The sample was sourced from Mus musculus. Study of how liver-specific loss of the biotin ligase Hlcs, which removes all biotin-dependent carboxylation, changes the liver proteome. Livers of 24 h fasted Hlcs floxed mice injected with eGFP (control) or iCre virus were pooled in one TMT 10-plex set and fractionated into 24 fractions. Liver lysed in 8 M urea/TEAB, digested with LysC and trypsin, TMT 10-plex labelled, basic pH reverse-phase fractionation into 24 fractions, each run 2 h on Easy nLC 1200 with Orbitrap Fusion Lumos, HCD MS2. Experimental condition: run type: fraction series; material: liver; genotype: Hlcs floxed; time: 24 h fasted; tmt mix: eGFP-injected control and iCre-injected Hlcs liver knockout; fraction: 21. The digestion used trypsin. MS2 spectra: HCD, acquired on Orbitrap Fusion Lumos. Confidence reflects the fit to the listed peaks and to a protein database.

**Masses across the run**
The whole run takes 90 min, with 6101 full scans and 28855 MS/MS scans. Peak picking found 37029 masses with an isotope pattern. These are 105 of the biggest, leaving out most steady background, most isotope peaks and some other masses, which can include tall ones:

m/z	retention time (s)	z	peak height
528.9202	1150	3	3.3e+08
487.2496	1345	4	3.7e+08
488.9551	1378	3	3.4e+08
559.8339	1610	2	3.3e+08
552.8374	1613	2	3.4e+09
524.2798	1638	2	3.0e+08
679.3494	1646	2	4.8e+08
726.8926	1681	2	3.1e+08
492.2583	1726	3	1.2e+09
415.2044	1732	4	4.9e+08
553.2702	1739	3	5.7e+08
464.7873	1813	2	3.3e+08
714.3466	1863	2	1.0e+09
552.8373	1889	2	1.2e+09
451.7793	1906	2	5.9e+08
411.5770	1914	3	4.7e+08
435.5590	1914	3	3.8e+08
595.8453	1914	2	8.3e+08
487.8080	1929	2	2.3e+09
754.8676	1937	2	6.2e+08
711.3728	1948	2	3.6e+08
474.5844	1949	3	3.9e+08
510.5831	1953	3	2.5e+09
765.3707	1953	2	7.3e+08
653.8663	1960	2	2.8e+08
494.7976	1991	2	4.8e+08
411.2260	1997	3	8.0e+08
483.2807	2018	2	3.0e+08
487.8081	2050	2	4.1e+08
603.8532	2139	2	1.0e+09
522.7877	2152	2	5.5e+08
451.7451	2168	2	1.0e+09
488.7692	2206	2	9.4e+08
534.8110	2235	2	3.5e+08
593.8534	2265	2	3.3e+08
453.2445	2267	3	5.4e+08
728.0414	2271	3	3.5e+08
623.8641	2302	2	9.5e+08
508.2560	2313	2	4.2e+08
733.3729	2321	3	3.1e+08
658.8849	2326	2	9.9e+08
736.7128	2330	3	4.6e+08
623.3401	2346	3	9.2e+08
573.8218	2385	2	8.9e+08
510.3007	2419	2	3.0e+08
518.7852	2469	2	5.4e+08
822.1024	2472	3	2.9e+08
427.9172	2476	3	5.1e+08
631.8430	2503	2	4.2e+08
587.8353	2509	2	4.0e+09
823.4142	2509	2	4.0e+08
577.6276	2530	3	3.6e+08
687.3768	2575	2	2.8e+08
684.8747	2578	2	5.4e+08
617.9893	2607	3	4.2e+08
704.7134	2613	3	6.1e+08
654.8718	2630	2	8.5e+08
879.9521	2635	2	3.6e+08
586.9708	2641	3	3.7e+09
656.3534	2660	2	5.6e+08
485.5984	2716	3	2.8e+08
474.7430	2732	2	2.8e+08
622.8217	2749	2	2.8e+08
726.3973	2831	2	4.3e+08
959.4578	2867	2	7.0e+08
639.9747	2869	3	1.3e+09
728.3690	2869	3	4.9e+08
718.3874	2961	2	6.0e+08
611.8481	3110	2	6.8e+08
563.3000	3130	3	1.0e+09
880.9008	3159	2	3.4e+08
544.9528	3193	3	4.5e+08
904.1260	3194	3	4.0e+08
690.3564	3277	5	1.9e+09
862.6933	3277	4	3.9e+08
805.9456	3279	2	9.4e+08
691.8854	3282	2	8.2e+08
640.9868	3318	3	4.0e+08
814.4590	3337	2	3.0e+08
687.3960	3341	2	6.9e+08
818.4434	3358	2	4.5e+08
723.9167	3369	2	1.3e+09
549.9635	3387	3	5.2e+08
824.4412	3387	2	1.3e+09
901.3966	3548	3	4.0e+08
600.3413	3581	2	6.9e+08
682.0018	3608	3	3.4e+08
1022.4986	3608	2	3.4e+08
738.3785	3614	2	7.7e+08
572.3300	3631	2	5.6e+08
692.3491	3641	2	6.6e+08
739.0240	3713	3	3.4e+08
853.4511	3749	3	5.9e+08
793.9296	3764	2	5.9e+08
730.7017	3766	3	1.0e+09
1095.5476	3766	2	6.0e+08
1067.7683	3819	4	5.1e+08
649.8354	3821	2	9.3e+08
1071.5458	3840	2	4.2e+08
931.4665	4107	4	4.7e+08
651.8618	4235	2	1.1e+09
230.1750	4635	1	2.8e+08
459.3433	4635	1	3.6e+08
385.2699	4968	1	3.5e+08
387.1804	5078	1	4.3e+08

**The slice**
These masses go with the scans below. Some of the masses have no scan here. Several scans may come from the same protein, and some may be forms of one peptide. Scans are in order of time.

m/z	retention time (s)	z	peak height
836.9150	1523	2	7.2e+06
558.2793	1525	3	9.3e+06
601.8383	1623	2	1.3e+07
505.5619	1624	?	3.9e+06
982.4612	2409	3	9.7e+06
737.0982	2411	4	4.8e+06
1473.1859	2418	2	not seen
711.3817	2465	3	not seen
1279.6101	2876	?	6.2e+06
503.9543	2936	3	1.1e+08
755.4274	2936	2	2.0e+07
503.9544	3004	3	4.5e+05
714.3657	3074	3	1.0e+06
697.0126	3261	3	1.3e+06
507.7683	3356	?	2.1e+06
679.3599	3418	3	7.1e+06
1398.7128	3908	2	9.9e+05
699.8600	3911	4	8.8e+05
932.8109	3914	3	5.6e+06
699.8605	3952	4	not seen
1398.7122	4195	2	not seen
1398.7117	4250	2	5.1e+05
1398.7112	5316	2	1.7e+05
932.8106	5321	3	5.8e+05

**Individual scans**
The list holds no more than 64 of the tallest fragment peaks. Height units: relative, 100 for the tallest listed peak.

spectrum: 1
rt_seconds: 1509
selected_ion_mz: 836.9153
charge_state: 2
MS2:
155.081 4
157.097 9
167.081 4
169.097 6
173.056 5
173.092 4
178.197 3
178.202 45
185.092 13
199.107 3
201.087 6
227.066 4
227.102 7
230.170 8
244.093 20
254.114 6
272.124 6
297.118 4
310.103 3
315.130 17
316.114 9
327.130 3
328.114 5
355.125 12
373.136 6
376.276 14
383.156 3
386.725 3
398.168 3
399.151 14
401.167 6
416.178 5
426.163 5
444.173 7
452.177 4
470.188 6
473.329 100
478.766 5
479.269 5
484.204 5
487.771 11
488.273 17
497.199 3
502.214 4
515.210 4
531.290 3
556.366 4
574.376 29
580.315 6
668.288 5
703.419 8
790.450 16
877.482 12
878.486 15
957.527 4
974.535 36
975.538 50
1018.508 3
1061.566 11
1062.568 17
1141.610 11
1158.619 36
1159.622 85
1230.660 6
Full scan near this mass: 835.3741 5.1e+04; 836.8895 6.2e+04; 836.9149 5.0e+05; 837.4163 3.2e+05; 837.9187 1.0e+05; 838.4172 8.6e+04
ID: AEDGAAPSPSSETPK(tmt)
Confidence: near certain
Protein: Myristoylated alanine-rich C-kinase substrate (Marcks, P26645)
Annotation: {"int PS-CO": 157.097, "int PS-H2O": 167.081, "int AP": 169.097, "int DG": 173.056, "a2": 173.092, "int PS": 185.092, "int TP": 199.107, "b2": 201.087, "intact tag": 230.170, "int DGA": 244.093, "int SPS-H2O": 254.114, "int SPS": 272.124, "int DGAA": 315.130, "b3": 316.114, "b4-H2O": 355.125, "b4": 373.136, "y1": 376.276, "int PSSE": 401.167, "a5": 416.178, "b5-H2O": 426.163, "b5": 444.173, "y2": 473.329, "y7-H2O^2": 478.766, "y7-H2O^2 isotope": 479.269, "y7^2": 487.771, "b6-H2O": 497.199, "int PSSET": 502.214, "b6": 515.210, "y8^2": 531.290, "y3-H2O": 556.366, "y3": 574.376, "y4": 703.419, "y5": 790.450, "y6": 877.482, "y7": 974.535, "y8": 1061.566, "y9": 1158.619}

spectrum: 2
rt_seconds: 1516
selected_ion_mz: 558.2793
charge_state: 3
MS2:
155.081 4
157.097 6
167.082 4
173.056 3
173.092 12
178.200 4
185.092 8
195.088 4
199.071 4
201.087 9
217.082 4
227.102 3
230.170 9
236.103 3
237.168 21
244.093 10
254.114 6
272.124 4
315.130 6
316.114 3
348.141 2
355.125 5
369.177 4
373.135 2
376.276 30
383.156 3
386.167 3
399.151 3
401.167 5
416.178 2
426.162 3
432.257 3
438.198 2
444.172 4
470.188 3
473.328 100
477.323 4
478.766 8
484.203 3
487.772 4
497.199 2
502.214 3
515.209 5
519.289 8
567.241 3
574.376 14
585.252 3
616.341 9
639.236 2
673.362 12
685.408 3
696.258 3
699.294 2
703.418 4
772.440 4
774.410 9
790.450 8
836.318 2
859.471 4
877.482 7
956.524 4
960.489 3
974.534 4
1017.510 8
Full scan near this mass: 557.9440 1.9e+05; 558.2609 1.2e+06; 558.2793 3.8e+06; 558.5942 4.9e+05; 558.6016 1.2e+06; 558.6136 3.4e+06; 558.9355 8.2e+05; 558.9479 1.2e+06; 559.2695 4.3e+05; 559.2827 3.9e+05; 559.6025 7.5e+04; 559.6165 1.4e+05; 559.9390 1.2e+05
The same neutral mass as scan 1, in a different charge state and at about the same time. Shared peaks include scan 1's y1, y2, y3, y4, y5, y6, y7 and y7^2.
ID: AEDGAAPSPSSETPK(tmt)
Confidence: near certain
Protein: Myristoylated alanine-rich C-kinase substrate (Marcks, P26645)
Annotation: {"int PS-CO": 157.097, "int PS-H2O": 167.082, "int DG": 173.056, "a2": 173.092, "int PS": 185.092, "int SE-H2O": 199.071, "b2": 201.087, "int SE": 217.082, "intact tag": 230.170, "y2^2": 237.168, "int DGA": 244.093, "int SPS-H2O": 254.114, "int SPS": 272.124, "int DGAA": 315.130, "b3": 316.114, "b4-H2O": 355.125, "int PSPS": 369.177, "b4": 373.135, "y1": 376.276, "int PSSE": 401.167, "a5": 416.178, "b5-H2O": 426.162, "b5": 444.172, "y2": 473.328, "y7-H2O^2": 478.766, "y7^2": 487.772, "b6-H2O": 497.199, "int PSSET": 502.214, "b6": 515.209, "y3": 574.376, "int PSPSSE": 585.252, "y4-H2O": 685.408, "b8": 699.294, "y4": 703.418, "y5-H2O": 772.440, "y5": 790.450, "y6-H2O": 859.471, "y6": 877.482, "y7-H2O": 956.524, "y7": 974.534}

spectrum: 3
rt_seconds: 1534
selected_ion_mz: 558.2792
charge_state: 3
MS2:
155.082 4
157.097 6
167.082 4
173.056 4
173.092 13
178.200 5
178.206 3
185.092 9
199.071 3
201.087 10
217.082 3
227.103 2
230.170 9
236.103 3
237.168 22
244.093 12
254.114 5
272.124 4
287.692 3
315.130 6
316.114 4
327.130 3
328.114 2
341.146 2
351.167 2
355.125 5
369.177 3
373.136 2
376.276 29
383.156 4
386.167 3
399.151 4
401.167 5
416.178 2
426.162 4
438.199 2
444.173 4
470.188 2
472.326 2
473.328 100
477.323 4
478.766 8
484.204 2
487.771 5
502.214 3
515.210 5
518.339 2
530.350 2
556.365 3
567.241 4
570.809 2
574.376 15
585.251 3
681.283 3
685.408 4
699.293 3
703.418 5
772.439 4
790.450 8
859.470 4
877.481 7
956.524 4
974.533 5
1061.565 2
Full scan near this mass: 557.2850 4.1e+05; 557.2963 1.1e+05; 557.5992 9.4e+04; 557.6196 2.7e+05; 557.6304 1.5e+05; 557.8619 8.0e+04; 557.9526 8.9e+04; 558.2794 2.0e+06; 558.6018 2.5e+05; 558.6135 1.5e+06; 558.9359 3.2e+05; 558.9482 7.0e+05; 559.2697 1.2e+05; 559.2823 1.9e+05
The same neutral mass as scan 1, at another charge and at about the same time. Shared peaks include that scan's y2, y3, y4, y5, y6, y7, y7^2 and y8.
ID: AEDGAAPSPSSETPK(tmt)
Confidence: near certain
Protein: Myristoylated alanine-rich C-kinase substrate (Marcks, P26645)
Annotation: {"int PS-CO": 157.097, "int PS-H2O": 167.082, "int DG": 173.056, "a2": 173.092, "int PS": 185.092, "int SE-H2O": 199.071, "b2": 201.087, "int SE": 217.082, "intact tag": 230.170, "y2^2": 237.168, "int DGA": 244.093, "int SPS-H2O": 254.114, "int SPS": 272.124, "y3^2": 287.692, "int DGAA": 315.130, "b3": 316.114, "b4-H2O": 355.125, "int PSPS": 369.177, "b4": 373.136, "y1": 376.276, "int PSSE": 401.167, "a5": 416.178, "b5-H2O": 426.162, "b5": 444.173, "y2": 473.328, "y7-H2O^2": 478.766, "y7^2": 487.771, "int PSSET": 502.214, "b6": 515.210, "y3-H2O": 556.365, "y9-H2O^2": 570.809, "y3": 574.376, "int PSPSSE": 585.251, "b8-H2O": 681.283, "y4-H2O": 685.408, "b8": 699.293, "y4": 703.418, "y5-H2O": 772.439, "y5": 790.450, "y6-H2O": 859.470, "y6": 877.481, "y7-H2O": 956.524, "y7": 974.533, "y8": 1061.565}

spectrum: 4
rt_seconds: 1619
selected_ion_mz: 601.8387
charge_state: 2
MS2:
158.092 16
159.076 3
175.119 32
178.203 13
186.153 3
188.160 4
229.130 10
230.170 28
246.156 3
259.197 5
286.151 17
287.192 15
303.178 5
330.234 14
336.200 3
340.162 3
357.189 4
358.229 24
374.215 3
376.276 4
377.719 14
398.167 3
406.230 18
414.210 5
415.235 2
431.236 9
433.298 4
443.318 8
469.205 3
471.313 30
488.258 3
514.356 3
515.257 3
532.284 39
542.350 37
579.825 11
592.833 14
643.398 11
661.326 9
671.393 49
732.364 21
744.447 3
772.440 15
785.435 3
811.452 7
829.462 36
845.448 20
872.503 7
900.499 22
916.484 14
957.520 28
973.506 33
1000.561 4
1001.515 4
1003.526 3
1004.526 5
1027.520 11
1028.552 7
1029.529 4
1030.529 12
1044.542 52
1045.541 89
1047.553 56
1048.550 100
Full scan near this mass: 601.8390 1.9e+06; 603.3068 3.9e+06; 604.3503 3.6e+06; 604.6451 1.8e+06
ID: (tmt)-GALAETGAGAR
Confidence: near certain
Protein: Small ribosomal subunit protein uS5m (Mrps5, Q99N87)
Annotation: {"y1-NH3": 158.092, "int TG": 159.076, "y1": 175.119, "y2-NH3": 229.130, "intact tag": 230.170, "y2": 246.156, "a1": 259.197, "y3-NH3": 286.151, "b1": 287.192, "y3": 303.178, "a2": 330.234, "y4-NH3": 357.189, "b2": 358.229, "y4": 374.215, "y5-NH3": 414.210, "y5": 431.236, "a3": 443.318, "b3": 471.313, "a4": 514.356, "y6-NH3": 515.257, "y6": 532.284, "b4": 542.350, "p-H2O^2": 592.833, "a5": 643.398, "y7": 661.326, "b5": 671.393, "y8": 732.364, "a6": 744.447, "b6": 772.440, "b7-H2O": 811.452, "b7": 829.462, "y9": 845.448, "a8": 872.503, "b8": 900.499, "y10": 916.484, "b9": 957.520, "a10": 1000.561, "b10": 1028.552}

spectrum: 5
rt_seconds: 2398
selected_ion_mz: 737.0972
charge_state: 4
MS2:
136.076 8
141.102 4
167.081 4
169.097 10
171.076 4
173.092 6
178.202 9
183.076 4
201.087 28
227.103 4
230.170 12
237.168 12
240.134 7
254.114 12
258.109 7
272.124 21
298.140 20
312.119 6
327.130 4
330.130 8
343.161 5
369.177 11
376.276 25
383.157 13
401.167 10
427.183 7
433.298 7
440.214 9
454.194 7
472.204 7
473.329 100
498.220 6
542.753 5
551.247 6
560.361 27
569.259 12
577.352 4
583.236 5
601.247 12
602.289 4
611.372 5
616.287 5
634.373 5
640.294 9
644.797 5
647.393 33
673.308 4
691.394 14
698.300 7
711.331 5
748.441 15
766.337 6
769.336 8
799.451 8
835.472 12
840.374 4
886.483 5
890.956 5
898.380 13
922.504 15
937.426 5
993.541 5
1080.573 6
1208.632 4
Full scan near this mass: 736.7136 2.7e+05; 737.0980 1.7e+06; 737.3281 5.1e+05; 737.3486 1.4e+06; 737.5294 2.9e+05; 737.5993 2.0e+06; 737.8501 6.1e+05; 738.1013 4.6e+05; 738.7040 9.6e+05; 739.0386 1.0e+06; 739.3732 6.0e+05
ID: EAAEAEPAEPSSPAAEAEGASASSTSSPK(tmt)
Confidence: near certain
Protein: Myristoylated alanine-rich C-kinase substrate (Marcks, P26645)
Annotation: {"int PA-CO": 141.102, "int PA": 169.097, "a2": 173.092, "b2-H2O": 183.076, "b2": 201.087, "int EP": 227.103, "intact tag": 230.170, "y2^2": 237.168, "int PAA": 240.134, "b3-H2O": 254.114, "int AEG": 258.109, "b3": 272.124, "int AEP": 298.140, "int EAE-H2O": 312.119, "int EAE": 330.130, "int AAEA": 343.161, "int AEPA": 369.177, "y1": 376.276, "b4-H2O": 383.157, "b4": 401.167, "int EAEP": 427.183, "int PSSPA": 440.214, "b5-H2O": 454.194, "b5": 472.204, "y2": 473.329, "y3": 560.361, "int PAEPSS": 569.259, "b6-H2O": 583.236, "b6": 601.247, "y4": 647.393, "b7": 698.300, "y5": 748.441, "b8": 769.336, "y6": 835.472, "b9": 898.380, "y7": 922.504, "y8": 993.541, "y9": 1080.573, "y11": 1208.632}

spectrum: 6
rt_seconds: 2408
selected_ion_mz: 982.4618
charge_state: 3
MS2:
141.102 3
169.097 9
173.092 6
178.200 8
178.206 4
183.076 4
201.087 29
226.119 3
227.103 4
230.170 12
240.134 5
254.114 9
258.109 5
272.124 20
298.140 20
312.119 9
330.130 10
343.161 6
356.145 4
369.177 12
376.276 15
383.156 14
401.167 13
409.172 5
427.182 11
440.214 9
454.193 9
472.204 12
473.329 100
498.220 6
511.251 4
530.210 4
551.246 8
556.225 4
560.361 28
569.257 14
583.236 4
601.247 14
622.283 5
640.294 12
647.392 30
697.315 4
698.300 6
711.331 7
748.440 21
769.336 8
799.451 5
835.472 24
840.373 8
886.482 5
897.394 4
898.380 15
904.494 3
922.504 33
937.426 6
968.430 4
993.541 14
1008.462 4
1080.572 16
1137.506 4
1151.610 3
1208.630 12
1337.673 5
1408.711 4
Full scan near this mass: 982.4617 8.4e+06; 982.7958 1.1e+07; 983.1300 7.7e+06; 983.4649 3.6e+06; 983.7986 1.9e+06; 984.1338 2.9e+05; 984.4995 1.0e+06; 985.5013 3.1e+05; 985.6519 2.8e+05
The same neutral mass as scan 5, in a different charge state and at about the same time. Recurring here: that scan's y3, y4, y5, y6, y7, y8, y9 and y11.
ID: EAAEAEPAEPSSPAAEAEGASASSTSSPK(tmt)
Confidence: near certain
Protein: Myristoylated alanine-rich C-kinase substrate (Marcks, P26645)
Annotation: {"int PA-CO": 141.102, "int PA": 169.097, "a2": 173.092, "b2-H2O": 183.076, "b2": 201.087, "int EP": 227.103, "intact tag": 230.170, "int PAA": 240.134, "b3-H2O": 254.114, "int AEG": 258.109, "b3": 272.124, "int AEP": 298.140, "int EAE-H2O": 312.119, "int EAE": 330.130, "int AAEA": 343.161, "int AEPA": 369.177, "y1": 376.276, "b4-H2O": 383.156, "b4": 401.167, "int EAEP": 427.182, "int PSSPA": 440.214, "b5-H2O": 454.193, "b5": 472.204, "y2": 473.329, "int PSSPAA": 511.251, "y3": 560.361, "int PAEPSS": 569.257, "b6-H2O": 583.236, "b6": 601.247, "y4": 647.392, "b7": 698.300, "y5": 748.440, "b8": 769.336, "y6": 835.472, "b9": 898.380, "y7-H2O": 904.494, "y7": 922.504, "y8": 993.541, "y9": 1080.572, "y10": 1151.610, "y11": 1208.630, "y12": 1337.673, "y13": 1408.711}

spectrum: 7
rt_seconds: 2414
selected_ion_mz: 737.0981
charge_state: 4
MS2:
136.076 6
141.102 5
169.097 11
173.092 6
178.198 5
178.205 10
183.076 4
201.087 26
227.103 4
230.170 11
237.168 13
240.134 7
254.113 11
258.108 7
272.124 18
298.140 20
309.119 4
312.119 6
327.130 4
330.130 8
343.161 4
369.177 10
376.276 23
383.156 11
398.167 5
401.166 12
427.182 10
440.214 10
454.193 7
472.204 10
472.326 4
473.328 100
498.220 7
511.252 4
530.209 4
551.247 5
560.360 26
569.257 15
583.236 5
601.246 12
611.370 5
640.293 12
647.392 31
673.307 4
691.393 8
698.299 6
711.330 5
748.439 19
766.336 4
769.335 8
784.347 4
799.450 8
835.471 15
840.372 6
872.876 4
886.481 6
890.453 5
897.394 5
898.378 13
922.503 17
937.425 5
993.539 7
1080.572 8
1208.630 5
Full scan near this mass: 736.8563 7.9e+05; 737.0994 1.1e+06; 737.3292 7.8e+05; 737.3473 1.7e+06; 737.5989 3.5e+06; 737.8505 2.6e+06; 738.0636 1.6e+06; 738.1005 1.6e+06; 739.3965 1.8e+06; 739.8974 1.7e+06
The same neutral mass as scan 6, at another charge and at about the same time. The peaks in common include scan 6's y3, y4, y5, y6, y7, y8, y9 and y11.
ID: EAAEAEPAEPSSPAAEAEGASASSTSSPK(tmt)
Confidence: near certain
Protein: Myristoylated alanine-rich C-kinase substrate (Marcks, P26645)
Annotation: {"int PA-CO": 141.102, "int PA": 169.097, "a2": 173.092, "b2-H2O": 183.076, "b2": 201.087, "int EP": 227.103, "intact tag": 230.170, "y2^2": 237.168, "int PAA": 240.134, "b3-H2O": 254.113, "int AEG": 258.108, "b3": 272.124, "int AEP": 298.140, "int EAE-H2O": 312.119, "int EAE": 330.130, "int AAEA": 343.161, "int AEPA": 369.177, "y1": 376.276, "b4-H2O": 383.156, "b4": 401.166, "int EAEP": 427.182, "int PSSPA": 440.214, "b5-H2O": 454.193, "b5": 472.204, "y2": 473.328, "int PSSPAA": 511.252, "y3": 560.360, "int PAEPSS": 569.257, "b6-H2O": 583.236, "b6": 601.246, "y4": 647.392, "b7": 698.299, "y5": 748.439, "b8": 769.335, "y6": 835.471, "b9": 898.378, "y7": 922.503, "y8": 993.539, "y9": 1080.572, "y11": 1208.630}

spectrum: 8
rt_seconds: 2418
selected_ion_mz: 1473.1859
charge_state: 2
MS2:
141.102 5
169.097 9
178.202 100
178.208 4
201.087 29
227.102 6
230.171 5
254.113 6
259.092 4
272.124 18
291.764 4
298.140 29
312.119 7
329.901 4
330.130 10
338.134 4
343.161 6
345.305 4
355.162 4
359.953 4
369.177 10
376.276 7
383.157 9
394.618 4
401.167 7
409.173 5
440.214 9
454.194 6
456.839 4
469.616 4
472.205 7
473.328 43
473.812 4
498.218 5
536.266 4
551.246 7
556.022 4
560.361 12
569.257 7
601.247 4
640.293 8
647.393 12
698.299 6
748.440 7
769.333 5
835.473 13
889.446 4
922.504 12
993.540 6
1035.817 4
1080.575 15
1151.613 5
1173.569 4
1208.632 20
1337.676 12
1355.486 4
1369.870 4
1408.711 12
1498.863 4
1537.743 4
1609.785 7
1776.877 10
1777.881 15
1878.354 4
Same neutral mass as scan 5, at another charge and at about the same time. Recurring here: that scan's y3, y4, y5, y6, y7, y8, y9 and y11.
ID: EAAEAEPAEPSSPAAEAEGASASSTSSPK(tmt)
Confidence: near certain
Protein: Myristoylated alanine-rich C-kinase substrate (Marcks, P26645)
Annotation: {"int PA-CO": 141.102, "int PA": 169.097, "b2": 201.087, "int EP": 227.102, "intact tag": 230.171, "b3-H2O": 254.113, "b3": 272.124, "int AEP": 298.140, "int EAE-H2O": 312.119, "int EAE": 330.130, "int AAEA": 343.161, "int AEPA": 369.177, "y1": 376.276, "b4-H2O": 383.157, "b4": 401.167, "int PSSPA": 440.214, "b5-H2O": 454.194, "b5": 472.205, "y2": 473.328, "y3": 560.361, "int PAEPSS": 569.257, "b6": 601.247, "y4": 647.393, "b7": 698.299, "y5": 748.440, "b8": 769.333, "y6": 835.473, "y7": 922.504, "y8": 993.540, "y9": 1080.575, "y10": 1151.613, "y11": 1208.632, "y12": 1337.676, "y13": 1408.711, "y14": 1537.743, "y17": 1776.877, "y17 isotope": 1777.881}

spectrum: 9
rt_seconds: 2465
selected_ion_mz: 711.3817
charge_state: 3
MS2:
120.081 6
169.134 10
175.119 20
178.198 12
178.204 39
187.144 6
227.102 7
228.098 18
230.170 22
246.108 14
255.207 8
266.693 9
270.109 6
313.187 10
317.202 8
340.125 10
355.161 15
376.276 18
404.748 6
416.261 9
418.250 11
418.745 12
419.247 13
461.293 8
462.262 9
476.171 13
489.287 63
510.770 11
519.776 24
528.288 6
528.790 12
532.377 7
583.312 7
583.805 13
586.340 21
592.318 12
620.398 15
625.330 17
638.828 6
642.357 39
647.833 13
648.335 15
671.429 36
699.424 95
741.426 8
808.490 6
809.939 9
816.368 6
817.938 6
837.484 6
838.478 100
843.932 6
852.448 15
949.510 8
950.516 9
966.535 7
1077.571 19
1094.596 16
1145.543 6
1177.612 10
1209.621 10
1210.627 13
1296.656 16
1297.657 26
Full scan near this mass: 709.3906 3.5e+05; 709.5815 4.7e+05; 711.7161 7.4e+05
ID: (tmt)-STAPLHSDQQPVPEQLR
Confidence: near certain
Protein: Diacylglycerol kinase zeta (Dgkz, Q80UP3)
Annotation: {"y1": 175.119, "int PE": 227.102, "intact tag": 230.170, "b1": 317.202, "int HSD": 340.125, "int PEQ": 355.161, "y3": 416.261, "b2": 418.250, "b6^2": 418.745, "a3": 461.293, "b7^2": 462.262, "b3": 489.287, "b8-H2O^2": 510.770, "b8^2": 519.776, "b9^2": 583.805, "b4": 586.340, "y5-NH3": 625.330, "b10-H2O^2": 638.828, "y5": 642.357, "b10^2": 647.833, "b10^2 isotope": 648.335, "a5": 671.429, "b5": 699.424, "y6": 741.426, "y7": 838.478, "y8-NH3": 949.510, "y8-NH3 isotope": 950.516, "y8": 966.535, "y9-NH3": 1077.571, "y9": 1094.596, "y10": 1209.621, "y10 isotope": 1210.627, "y11": 1296.656}

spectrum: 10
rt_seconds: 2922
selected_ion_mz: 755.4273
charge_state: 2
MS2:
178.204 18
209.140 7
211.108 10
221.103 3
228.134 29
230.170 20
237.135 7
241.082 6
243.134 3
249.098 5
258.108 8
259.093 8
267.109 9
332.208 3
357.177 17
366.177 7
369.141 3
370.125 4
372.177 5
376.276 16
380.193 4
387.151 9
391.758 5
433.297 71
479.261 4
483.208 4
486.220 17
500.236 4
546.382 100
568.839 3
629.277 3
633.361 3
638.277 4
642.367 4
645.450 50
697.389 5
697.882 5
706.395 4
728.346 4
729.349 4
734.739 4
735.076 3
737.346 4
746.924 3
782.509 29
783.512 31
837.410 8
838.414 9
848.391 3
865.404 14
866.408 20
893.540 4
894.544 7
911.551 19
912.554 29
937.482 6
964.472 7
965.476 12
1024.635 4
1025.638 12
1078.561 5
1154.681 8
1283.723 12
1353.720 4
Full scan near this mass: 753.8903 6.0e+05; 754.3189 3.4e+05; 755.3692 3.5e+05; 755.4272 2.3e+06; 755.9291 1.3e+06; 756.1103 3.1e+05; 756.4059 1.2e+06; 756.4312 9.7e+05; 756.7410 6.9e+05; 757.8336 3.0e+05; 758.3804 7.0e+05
ID: VQEEIEHVIGK(tmt)
Confidence: near certain
Protein: Cytochrome P450 2C50 (Cyp2c50, Q91X77) (or a close relative)
Annotation: {"int HV-CO": 209.140, "b2-NH3": 211.108, "b2": 228.134, "intact tag": 230.170, "int HV": 237.135, "int EE-H2O": 241.082, "int EI": 243.134, "int EH-H2O": 249.098, "int QE": 258.108, "int EE": 259.093, "int EH": 267.109, "b3": 357.177, "int EHV": 366.177, "int QEE-H2O": 369.141, "int EEI": 372.177, "y1": 376.276, "int IEH": 380.193, "int QEE": 387.151, "y5^2": 391.758, "y2": 433.297, "int IEHV": 479.261, "b4": 486.220, "int QEEI": 500.236, "y3": 546.382, "y4": 645.450, "b6": 728.346, "y5": 782.509, "a7": 837.410, "b7": 865.404, "y6-H2O": 893.540, "y6": 911.551, "b8": 964.472, "y7": 1024.635}

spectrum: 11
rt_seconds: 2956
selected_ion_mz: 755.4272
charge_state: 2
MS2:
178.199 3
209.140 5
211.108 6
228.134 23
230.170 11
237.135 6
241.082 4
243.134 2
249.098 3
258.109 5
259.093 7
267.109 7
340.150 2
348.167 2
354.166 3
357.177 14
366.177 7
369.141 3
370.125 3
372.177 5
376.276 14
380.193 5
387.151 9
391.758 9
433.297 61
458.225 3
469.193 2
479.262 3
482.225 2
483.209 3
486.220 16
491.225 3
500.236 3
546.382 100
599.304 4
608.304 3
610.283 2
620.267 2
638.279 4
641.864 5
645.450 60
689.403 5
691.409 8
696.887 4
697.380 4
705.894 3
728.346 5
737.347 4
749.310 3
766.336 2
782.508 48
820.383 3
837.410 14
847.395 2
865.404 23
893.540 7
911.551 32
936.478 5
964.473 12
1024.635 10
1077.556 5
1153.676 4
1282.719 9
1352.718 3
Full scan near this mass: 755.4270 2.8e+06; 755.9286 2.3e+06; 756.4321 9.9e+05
Same precursor as scan 10. Recurring here: that scan's y1, y2, y3, y4, y5, y5^2, y6 and y7.
ID: VQEEIEHVIGK(tmt)
Confidence: near certain
Protein: Cytochrome P450 2C50 (Cyp2c50, Q91X77) (or a close relative)
Annotation: {"int HV-CO": 209.140, "b2-NH3": 211.108, "b2": 228.134, "intact tag": 230.170, "int HV": 237.135, "int EE-H2O": 241.082, "int EI": 243.134, "int EH-H2O": 249.098, "int QE": 258.109, "int EE": 259.093, "int EH": 267.109, "b3-NH3": 340.150, "int EHV-H2O": 348.167, "int EEI-H2O": 354.166, "b3": 357.177, "int EHV": 366.177, "int QEE-H2O": 369.141, "int EEI": 372.177, "y1": 376.276, "int IEH": 380.193, "int QEE": 387.151, "y5^2": 391.758, "y2": 433.297, "a4": 458.225, "b4-NH3": 469.193, "int IEHV": 479.262, "b4": 486.220, "int QEEI": 500.236, "y3": 546.382, "b5": 599.304, "y9^2": 641.864, "y4": 645.450, "y10-H2O^2": 696.887, "y10-NH3^2": 697.380, "y10^2": 705.894, "b6": 728.346, "y5": 782.508, "a7": 837.410, "b7-H2O": 847.395, "b7": 865.404, "y6-H2O": 893.540, "y6": 911.551, "a8": 936.478, "b8": 964.473, "y7": 1024.635, "b9": 1077.556, "y8": 1153.676, "y9": 1282.719}

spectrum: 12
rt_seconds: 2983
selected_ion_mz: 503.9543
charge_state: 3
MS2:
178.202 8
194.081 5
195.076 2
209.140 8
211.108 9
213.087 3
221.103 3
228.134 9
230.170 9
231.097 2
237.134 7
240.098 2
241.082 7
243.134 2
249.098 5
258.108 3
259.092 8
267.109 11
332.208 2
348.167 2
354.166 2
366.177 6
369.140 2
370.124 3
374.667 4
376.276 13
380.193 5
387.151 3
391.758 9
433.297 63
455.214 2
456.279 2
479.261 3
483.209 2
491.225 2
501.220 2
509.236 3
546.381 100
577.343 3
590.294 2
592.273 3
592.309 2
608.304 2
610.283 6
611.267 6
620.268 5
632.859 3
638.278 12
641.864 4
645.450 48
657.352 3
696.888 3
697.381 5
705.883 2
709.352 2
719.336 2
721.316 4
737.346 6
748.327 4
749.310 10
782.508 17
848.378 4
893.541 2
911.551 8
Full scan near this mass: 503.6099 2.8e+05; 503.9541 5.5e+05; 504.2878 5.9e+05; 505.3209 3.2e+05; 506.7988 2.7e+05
Same neutral mass as scan 10, at another charge. The peaks in common include that scan's b2, y1, y2, y3, y4, y5, y5^2 and y6.
ID: VQEEIEHVIGK(tmt)
Confidence: near certain
Protein: Cytochrome P450 2C50 (Cyp2c50, Q91X77) (or a close relative)
Annotation: {"int HV-CO": 209.140, "b2-NH3": 211.108, "b2": 228.134, "intact tag": 230.170, "int EE-CO": 231.097, "int HV": 237.134, "int QE-H2O": 240.098, "int EE-H2O": 241.082, "int EI": 243.134, "int EH-H2O": 249.098, "int QE": 258.108, "int EE": 259.092, "int EH": 267.109, "int EHV-H2O": 348.167, "int EHV": 366.177, "int QEE-H2O": 369.140, "y1": 376.276, "int IEH": 380.193, "int QEE": 387.151, "y5^2": 391.758, "y2": 433.297, "y6^2": 456.279, "int IEHV": 479.261, "int EEIE": 501.220, "int EIEH": 509.236, "y3": 546.381, "y8^2": 577.343, "y9-H2O^2": 632.859, "y9^2": 641.864, "y4": 645.450, "y10-H2O^2": 696.888, "y10-NH3^2": 697.381, "y5": 782.508, "b7-NH3": 848.378, "y6-H2O": 893.541, "y6": 911.551}

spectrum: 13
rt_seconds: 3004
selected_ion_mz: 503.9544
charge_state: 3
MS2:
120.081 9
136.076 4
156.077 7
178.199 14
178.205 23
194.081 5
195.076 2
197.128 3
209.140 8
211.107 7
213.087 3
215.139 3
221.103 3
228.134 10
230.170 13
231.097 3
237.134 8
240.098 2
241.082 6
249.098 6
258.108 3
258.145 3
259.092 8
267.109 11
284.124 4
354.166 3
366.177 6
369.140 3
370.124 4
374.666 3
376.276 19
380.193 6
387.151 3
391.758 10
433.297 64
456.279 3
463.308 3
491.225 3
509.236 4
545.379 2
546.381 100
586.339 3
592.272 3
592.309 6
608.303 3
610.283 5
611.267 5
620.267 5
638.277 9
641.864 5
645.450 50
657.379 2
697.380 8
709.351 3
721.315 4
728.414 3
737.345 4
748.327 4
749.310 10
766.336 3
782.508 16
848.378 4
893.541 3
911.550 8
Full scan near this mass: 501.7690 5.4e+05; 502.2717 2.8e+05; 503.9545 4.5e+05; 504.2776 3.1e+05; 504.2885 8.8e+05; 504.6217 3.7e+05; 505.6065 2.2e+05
Same precursor as scan 12 and at about the same time. Shared peaks include that scan's y2, y3, y4, y5, y5^2, y6, y6^2 and y9^2.
ID: VQEEIEHVIGK(tmt)
Confidence: near certain
Protein: Cytochrome P450 2C50 (Cyp2c50, Q91X77) (or a close relative)
Annotation: {"int HV-CO": 209.140, "b2-NH3": 211.107, "b2": 228.134, "intact tag": 230.170, "int EE-CO": 231.097, "int HV": 237.134, "int QE-H2O": 240.098, "int EE-H2O": 241.082, "int EH-H2O": 249.098, "int QE": 258.108, "int EE": 259.092, "int EH": 267.109, "int EHV": 366.177, "int QEE-H2O": 369.140, "y1": 376.276, "int IEH": 380.193, "int QEE": 387.151, "y5^2": 391.758, "y2": 433.297, "y6^2": 456.279, "int EIEH": 509.236, "y3": 546.381, "y9^2": 641.864, "y4": 645.450, "y10-NH3^2": 697.380, "y5": 782.508, "b7-NH3": 848.378, "y6-H2O": 893.541, "y6": 911.550}

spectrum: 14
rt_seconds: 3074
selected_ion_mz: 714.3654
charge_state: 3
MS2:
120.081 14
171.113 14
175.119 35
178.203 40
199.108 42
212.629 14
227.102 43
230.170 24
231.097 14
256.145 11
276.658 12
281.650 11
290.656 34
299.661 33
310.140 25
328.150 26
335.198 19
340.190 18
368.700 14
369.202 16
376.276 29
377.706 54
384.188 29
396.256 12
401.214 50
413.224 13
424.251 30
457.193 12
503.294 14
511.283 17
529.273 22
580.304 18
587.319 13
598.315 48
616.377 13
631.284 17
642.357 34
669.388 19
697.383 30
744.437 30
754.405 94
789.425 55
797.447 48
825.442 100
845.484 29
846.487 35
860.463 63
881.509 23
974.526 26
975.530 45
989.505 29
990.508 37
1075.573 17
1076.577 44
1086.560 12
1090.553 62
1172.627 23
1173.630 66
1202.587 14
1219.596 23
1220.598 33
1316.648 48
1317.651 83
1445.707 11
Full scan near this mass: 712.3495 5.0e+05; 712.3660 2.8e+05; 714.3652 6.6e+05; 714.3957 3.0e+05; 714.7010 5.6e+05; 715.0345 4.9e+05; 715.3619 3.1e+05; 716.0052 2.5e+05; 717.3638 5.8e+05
ID: (tmt)-GHSSVGAPETEAFLQPER
Confidence: near certain
Protein: ATP-binding cassette sub-family C member 6 (Abcc6, Q9R1S7)
Annotation: {"Imm-F": 120.081, "y1": 175.119, "int PE-CO": 199.108, "b2^2": 212.629, "int PE": 227.102, "intact tag": 230.170, "int ET": 231.097, "b3^2": 256.145, "b4-H2O^2": 290.656, "b4^2": 299.661, "int PET-H2O": 310.140, "int PET": 328.150, "b5-H2O^2": 340.190, "b6-H2O^2": 368.700, "b6^2": 377.706, "y3-NH3": 384.188, "a2": 396.256, "y3": 401.214, "b7^2": 413.224, "b2": 424.251, "int PETE": 457.193, "b3": 511.283, "y4": 529.273, "b4-H2O": 580.304, "b4": 598.315, "y5": 642.357, "a5": 669.388, "b5": 697.383, "b6": 754.405, "y6": 789.425, "a7": 797.447, "b7": 825.442, "y7": 860.463, "y8": 989.505, "y9": 1090.553, "y10": 1219.596, "y10 isotope": 1220.598, "y11": 1316.648}

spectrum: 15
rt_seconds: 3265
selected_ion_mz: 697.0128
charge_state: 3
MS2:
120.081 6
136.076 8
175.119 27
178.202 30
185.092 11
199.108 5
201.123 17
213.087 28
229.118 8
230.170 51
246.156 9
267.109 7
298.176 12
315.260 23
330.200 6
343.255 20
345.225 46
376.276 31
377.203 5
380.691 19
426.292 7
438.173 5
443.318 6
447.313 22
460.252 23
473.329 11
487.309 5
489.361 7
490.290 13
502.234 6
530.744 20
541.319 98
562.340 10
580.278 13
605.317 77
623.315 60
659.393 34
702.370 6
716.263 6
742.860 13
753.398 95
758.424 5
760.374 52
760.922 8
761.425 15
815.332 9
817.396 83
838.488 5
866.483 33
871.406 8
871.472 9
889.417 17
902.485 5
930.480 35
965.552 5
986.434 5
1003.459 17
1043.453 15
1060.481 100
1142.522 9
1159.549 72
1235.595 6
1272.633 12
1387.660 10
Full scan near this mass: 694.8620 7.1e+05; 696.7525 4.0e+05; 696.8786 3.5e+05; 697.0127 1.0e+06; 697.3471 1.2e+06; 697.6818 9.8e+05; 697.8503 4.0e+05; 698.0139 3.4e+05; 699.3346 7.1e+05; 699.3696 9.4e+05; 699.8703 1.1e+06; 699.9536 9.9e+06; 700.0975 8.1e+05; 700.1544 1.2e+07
ID: (tmt)-IM(ox)DPN(deam)IVGNEHYDVAR
Confidence: near certain
Protein: ATP synthase F(1) complex catalytic subunit beta, mitochondrial (Atp5f1b, P56480)
Annotation: {"Imm-Y": 136.076, "y1": 175.119, "int DP-CO": 185.092, "int N(deam)I-CO": 201.123, "int DP": 213.087, "int N(deam)I": 229.118, "intact tag": 230.170, "y2": 246.156, "int EH": 267.109, "a1": 315.260, "b1": 343.255, "y3": 345.225, "y6^2": 380.691, "b2-CH4SO": 426.292, "int GNEH": 438.173, "y4": 460.252, "b2": 490.290, "y8^2": 502.234, "y9^2": 530.744, "b3-CH4SO": 541.319, "y10^2": 580.278, "b3": 605.317, "y5": 623.315, "b4": 702.370, "y13^2": 742.860, "b5-CH4SO": 753.398, "y6": 760.374, "b5": 817.396, "b6-CH4SO": 866.483, "y7-H2O": 871.406, "y7": 889.417, "a6": 902.485, "b6": 930.480, "b7-CH4SO": 965.552, "y8-NH3": 986.434, "y8": 1003.459, "y9-NH3": 1043.453, "y9": 1060.481, "y10-NH3": 1142.522, "y10": 1159.549, "y11": 1272.633, "y12": 1387.660}

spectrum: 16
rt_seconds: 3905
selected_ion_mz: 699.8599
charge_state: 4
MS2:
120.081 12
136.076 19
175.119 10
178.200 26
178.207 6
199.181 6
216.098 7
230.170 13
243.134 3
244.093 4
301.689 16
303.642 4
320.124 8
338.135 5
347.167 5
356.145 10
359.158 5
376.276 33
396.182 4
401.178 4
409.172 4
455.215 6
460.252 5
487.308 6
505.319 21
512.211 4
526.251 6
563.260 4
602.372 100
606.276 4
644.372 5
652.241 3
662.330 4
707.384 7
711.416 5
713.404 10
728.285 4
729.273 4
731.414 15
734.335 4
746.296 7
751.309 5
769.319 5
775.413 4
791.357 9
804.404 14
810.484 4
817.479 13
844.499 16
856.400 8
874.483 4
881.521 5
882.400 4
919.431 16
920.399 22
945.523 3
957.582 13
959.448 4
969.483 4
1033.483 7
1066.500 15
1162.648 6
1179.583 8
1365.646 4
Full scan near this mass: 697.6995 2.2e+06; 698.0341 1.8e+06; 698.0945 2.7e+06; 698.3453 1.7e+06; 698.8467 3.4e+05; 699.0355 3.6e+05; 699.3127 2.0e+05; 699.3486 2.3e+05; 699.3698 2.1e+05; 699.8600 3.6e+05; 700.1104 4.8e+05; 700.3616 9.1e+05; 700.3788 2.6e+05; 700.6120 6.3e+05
ID: SSYATC(cam)VLVSEENTNAIIIEPEK(tmt)
Confidence: very likely
Protein: Fructose-1,6-bisphosphatase 1 (Fbp1, Q9QXD6)
Annotation: {"Imm-Y": 136.076, "int NT": 216.098, "intact tag": 230.170, "int IE": 243.134, "int EN": 244.093, "y3^2": 301.689, "b3-H2O": 320.124, "b3": 338.135, "int EPE": 356.145, "y1": 376.276, "int NTNA": 401.178, "b4": 409.172, "y2-H2O": 487.308, "y2": 505.319, "y3": 602.372, "b6-H2O": 652.241, "y4-H2O": 713.404, "y4": 731.414, "b7-H2O": 751.309, "b7": 769.319, "y5": 844.499, "b8": 882.400, "y6": 957.582}

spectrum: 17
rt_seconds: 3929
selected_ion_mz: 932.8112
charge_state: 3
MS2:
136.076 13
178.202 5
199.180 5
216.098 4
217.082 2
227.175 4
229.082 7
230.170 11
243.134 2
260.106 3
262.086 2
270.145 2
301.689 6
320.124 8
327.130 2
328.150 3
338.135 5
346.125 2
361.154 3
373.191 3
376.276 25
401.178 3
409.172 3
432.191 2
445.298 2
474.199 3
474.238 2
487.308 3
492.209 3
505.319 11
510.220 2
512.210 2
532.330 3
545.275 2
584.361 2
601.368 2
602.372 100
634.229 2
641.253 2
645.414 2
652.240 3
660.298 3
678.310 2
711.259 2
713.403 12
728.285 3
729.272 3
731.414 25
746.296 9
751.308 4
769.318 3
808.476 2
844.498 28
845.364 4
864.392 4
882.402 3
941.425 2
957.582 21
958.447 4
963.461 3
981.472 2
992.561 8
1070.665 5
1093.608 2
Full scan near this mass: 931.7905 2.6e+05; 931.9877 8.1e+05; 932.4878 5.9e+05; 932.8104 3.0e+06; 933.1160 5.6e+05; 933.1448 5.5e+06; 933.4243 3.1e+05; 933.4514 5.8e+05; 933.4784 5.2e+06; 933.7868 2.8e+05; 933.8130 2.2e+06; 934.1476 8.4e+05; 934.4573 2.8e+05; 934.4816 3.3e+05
Same neutral mass as scan 16, in a different charge state and at about the same time. Recurring here: that scan's b8, y1, y2, y3, y3^2, y4, y5 and y6.
ID: SSYATC(cam)VLVSEENTNAIIIEPEK(tmt)
Confidence: near certain
Protein: Fructose-1,6-bisphosphatase 1 (Fbp1, Q9QXD6)
Annotation: {"Imm-Y": 136.076, "int II-CO": 199.180, "int NT": 216.098, "int SE": 217.082, "int II": 227.175, "intact tag": 230.170, "int IE": 243.134, "int C(cam)V": 260.106, "int TC(cam)": 262.086, "y3^2": 301.689, "b3-H2O": 320.124, "b3": 338.135, "int SEE": 346.125, "int TC(cam)V": 361.154, "int C(cam)VL": 373.191, "y1": 376.276, "int NTNA": 401.178, "b4": 409.172, "int ATC(cam)V": 432.191, "int TC(cam)VL": 474.238, "y2-H2O": 487.308, "b5-H2O": 492.209, "y2": 505.319, "b5": 510.220, "y3-H2O": 584.361, "y3": 602.372, "b6-H2O": 652.240, "y4-H2O": 713.403, "y4": 731.414, "b7-H2O": 751.308, "b7": 769.318, "y5": 844.498, "b8-H2O": 864.392, "b8": 882.402, "y6": 957.582, "b9-H2O": 963.461, "b9": 981.472, "y7": 1070.665}

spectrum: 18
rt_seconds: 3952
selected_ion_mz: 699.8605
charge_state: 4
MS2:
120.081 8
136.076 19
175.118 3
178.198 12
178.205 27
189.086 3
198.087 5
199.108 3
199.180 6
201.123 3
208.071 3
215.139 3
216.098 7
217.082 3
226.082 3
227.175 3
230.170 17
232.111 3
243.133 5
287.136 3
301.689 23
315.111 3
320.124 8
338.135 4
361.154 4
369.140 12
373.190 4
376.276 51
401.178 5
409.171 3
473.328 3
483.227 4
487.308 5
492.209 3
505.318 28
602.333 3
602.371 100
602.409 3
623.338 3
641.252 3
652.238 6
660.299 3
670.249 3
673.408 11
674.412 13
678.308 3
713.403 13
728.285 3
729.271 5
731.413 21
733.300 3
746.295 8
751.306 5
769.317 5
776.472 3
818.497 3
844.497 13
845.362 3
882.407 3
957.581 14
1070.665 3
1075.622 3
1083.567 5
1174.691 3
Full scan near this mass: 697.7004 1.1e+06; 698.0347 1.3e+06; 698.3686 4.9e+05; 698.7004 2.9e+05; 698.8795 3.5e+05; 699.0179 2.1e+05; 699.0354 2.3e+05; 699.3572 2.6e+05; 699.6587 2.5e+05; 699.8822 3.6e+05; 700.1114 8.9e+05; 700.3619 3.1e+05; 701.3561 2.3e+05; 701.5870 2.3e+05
Same neutral mass as scan 17, at another charge and at about the same time. Shared peaks include scan 17's y1, y2, y3, y3^2, y4, y5, y6 and y7.
ID: SSYATC(cam)VLVSEENTNAIIIEPEK(tmt)
Confidence: near certain
Protein: Fructose-1,6-bisphosphatase 1 (Fbp1, Q9QXD6)
Annotation: {"Imm-Y": 136.076, "int SE-CO": 189.086, "int NT-H2O": 198.087, "int II-CO": 199.180, "int IE-CO": 215.139, "int NT": 216.098, "int SE": 217.082, "int II": 227.175, "intact tag": 230.170, "int IE": 243.133, "int TNA": 287.136, "y3^2": 301.689, "b3-H2O": 320.124, "b3": 338.135, "int TC(cam)V": 361.154, "int C(cam)VL": 373.190, "y1": 376.276, "int NTNA": 401.178, "b4": 409.171, "y2-H2O": 487.308, "b5-H2O": 492.209, "y2": 505.318, "y3": 602.371, "b6-H2O": 652.238, "b6": 670.249, "y4-H2O": 713.403, "y4": 731.413, "b7-H2O": 751.306, "b7": 769.317, "y5": 844.497, "b8": 882.407, "y6": 957.581, "y7": 1070.665}

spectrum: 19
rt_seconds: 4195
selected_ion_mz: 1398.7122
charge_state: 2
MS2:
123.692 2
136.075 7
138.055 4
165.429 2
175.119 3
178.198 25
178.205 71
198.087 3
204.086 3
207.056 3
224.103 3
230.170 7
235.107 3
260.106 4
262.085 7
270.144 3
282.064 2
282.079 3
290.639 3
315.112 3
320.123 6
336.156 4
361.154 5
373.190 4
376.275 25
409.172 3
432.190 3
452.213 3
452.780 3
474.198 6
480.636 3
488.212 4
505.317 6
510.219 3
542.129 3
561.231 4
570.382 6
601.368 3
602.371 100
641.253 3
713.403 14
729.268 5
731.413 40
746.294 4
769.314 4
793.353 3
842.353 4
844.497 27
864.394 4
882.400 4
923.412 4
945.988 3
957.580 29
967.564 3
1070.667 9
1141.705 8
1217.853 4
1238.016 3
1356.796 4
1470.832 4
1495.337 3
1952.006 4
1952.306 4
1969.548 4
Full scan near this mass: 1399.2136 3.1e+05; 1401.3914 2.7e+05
Same neutral mass as scan 16, in a different charge state, but 5 min later. Shared peaks include scan 16's b7, b8, y1, y2, y3, y4, y5 and y6.
ID: SSYATC(cam)VLVSEENTNAIIIEPEK(tmt)
Confidence: near certain
Protein: Fructose-1,6-bisphosphatase 1 (Fbp1, Q9QXD6)
Annotation: {"Imm-Y": 136.075, "intact tag": 230.170, "int YA": 235.107, "int C(cam)V": 260.106, "int TC(cam)": 262.085, "b3-H2O": 320.123, "int YAT": 336.156, "int TC(cam)V": 361.154, "int C(cam)VL": 373.190, "y1": 376.275, "b4": 409.172, "int ATC(cam)V": 432.190, "y2": 505.317, "b5": 510.219, "y3": 602.371, "y4-H2O": 713.403, "y4": 731.413, "b7": 769.314, "y5": 844.497, "b8-H2O": 864.394, "b8": 882.400, "y6": 957.580, "y7": 1070.667, "y8": 1141.705, "y10": 1356.796, "y11": 1470.832}

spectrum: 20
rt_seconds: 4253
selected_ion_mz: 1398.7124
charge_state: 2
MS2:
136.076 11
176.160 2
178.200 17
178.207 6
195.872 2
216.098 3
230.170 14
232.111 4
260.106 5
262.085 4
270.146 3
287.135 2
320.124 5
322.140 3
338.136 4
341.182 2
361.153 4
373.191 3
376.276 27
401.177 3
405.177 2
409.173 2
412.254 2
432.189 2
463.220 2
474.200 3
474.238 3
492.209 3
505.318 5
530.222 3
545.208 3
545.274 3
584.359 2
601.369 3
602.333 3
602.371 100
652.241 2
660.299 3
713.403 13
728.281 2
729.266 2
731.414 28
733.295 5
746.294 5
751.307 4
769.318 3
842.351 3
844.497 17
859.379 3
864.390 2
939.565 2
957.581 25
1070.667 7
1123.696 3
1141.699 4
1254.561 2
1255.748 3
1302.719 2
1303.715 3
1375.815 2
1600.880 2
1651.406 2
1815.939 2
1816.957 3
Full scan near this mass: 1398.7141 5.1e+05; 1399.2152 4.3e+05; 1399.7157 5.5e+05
Same neutral mass as scan 16, in a different charge state, but 6 min later. The peaks in common include that scan's b4, b7, y1, y2, y3, y4, y5 and y6.
ID: SSYATC(cam)VLVSEENTNAIIIEPEK(tmt)
Confidence: near certain
Protein: Fructose-1,6-bisphosphatase 1 (Fbp1, Q9QXD6)
Annotation: {"Imm-Y": 136.076, "int NT": 216.098, "intact tag": 230.170, "int C(cam)V-CO": 232.111, "int C(cam)V": 260.106, "int TC(cam)": 262.085, "int TNA": 287.135, "b3-H2O": 320.124, "int SYA": 322.140, "b3": 338.136, "int TC(cam)V": 361.153, "int C(cam)VL": 373.191, "y1": 376.276, "int NTNA": 401.177, "b4": 409.173, "int NAII": 412.254, "int ATC(cam)V": 432.189, "int TC(cam)VL": 474.238, "b5-H2O": 492.209, "y2": 505.318, "y3-H2O": 584.359, "y3": 602.371, "b6-H2O": 652.241, "y4-H2O": 713.403, "y4": 731.414, "b7-H2O": 751.307, "b7": 769.318, "y5": 844.497, "b8-H2O": 864.390, "y6-H2O": 939.565, "y6": 957.581, "y7": 1070.667, "y8-H2O": 1123.696, "y8": 1141.699, "y9": 1255.748, "y14": 1815.939, "y14 isotope": 1816.957}

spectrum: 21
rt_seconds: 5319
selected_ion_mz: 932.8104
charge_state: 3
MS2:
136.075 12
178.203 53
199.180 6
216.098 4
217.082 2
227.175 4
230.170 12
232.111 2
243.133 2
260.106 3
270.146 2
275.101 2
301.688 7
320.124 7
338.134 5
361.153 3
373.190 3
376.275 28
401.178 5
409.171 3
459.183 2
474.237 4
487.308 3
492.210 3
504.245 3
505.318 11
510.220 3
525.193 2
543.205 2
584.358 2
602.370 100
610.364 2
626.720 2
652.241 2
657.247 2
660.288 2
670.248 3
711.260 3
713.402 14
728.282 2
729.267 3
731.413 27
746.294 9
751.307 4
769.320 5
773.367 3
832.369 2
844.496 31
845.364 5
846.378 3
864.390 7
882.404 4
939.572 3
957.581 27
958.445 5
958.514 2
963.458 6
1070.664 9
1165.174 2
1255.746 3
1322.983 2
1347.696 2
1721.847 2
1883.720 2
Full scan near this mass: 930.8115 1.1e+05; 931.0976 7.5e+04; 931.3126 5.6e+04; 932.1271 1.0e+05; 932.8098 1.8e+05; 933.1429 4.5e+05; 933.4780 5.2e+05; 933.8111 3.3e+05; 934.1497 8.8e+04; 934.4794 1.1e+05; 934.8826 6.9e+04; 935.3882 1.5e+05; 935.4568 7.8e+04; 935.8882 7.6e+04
Same neutral mass as scan 19, at another charge, but 19 min later. Recurring here: that scan's b8, y1, y2, y3, y4, y5, y6 and y7.
ID: SSYATC(cam)VLVSEENTNAIIIEPEK(tmt)
Confidence: near certain
Protein: Fructose-1,6-bisphosphatase 1 (Fbp1, Q9QXD6)
Annotation: {"Imm-Y": 136.075, "int II-CO": 199.180, "int NT": 216.098, "int SE": 217.082, "int II": 227.175, "intact tag": 230.170, "int C(cam)V-CO": 232.111, "int IE": 243.133, "int C(cam)V": 260.106, "y3^2": 301.688, "b3-H2O": 320.124, "b3": 338.134, "int TC(cam)V": 361.153, "int C(cam)VL": 373.190, "y1": 376.275, "int NTNA": 401.178, "b4": 409.171, "int ENTN": 459.183, "int TC(cam)VL": 474.237, "y2-H2O": 487.308, "b5-H2O": 492.210, "y2": 505.318, "b5": 510.220, "y3-H2O": 584.358, "y3": 602.370, "b6-H2O": 652.241, "b6": 670.248, "y4-H2O": 713.402, "y4": 731.413, "b7-H2O": 751.307, "b7": 769.320, "y5": 844.496, "b8-H2O": 864.390, "b8": 882.404, "y6-H2O": 939.572, "y6": 957.581, "b9-H2O": 963.458, "y7": 1070.664, "y9": 1255.746}

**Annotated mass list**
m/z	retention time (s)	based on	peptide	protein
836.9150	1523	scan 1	AEDGAAPSPSSETPK(tmt)	Marcks
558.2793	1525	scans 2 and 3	AEDGAAPSPSSETPK(tmt)	Marcks
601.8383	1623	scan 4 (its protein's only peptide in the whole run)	(tmt)-GALAETGAGAR	Mrps5 (rests on one peptide)
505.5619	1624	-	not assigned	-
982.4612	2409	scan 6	EAAEAEPAEPSSPAAEAEGASASSTSSPK(tmt)	Marcks
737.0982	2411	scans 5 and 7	EAAEAEPAEPSSPAAEAEGASASSTSSPK(tmt)	Marcks
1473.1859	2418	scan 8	EAAEAEPAEPSSPAAEAEGASASSTSSPK(tmt)	Marcks
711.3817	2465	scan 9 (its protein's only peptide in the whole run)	(tmt)-STAPLHSDQQPVPEQLR	Dgkz (rests on one peptide)
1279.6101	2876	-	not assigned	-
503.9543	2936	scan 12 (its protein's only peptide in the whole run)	VQEEIEHVIGK(tmt)	Cyp2c50 (or a close relative) (rests on one peptide)
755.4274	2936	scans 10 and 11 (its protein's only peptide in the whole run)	VQEEIEHVIGK(tmt)	Cyp2c50 (or a close relative) (rests on one peptide)
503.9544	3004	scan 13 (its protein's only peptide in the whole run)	VQEEIEHVIGK(tmt)	Cyp2c50 (or a close relative) (rests on one peptide)
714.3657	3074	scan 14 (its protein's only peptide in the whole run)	(tmt)-GHSSVGAPETEAFLQPER	Abcc6 (rests on one peptide)
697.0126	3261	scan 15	(tmt)-IM(ox)DPN(deam)IVGNEHYDVAR	Atp5f1b
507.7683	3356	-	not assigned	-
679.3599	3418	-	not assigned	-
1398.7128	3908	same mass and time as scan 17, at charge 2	SSYATC(cam)VLVSEENTNAIIIEPEK(tmt)	Fbp1
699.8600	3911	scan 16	SSYATC(cam)VLVSEENTNAIIIEPEK(tmt)	Fbp1
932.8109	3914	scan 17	SSYATC(cam)VLVSEENTNAIIIEPEK(tmt)	Fbp1
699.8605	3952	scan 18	SSYATC(cam)VLVSEENTNAIIIEPEK(tmt)	Fbp1
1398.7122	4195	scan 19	SSYATC(cam)VLVSEENTNAIIIEPEK(tmt)	Fbp1
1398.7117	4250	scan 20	SSYATC(cam)VLVSEENTNAIIIEPEK(tmt)	Fbp1
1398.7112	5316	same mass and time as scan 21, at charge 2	SSYATC(cam)VLVSEENTNAIIIEPEK(tmt)	Fbp1
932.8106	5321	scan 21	SSYATC(cam)VLVSEENTNAIIIEPEK(tmt)	Fbp1

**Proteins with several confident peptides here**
- Scans 1, 2, 3, 5, 6, 7 and 8: 2 peptides of Myristoylated alanine-rich C-kinase substrate (Marcks, P26645). These scans cover residues 102-145 of its 309 residues.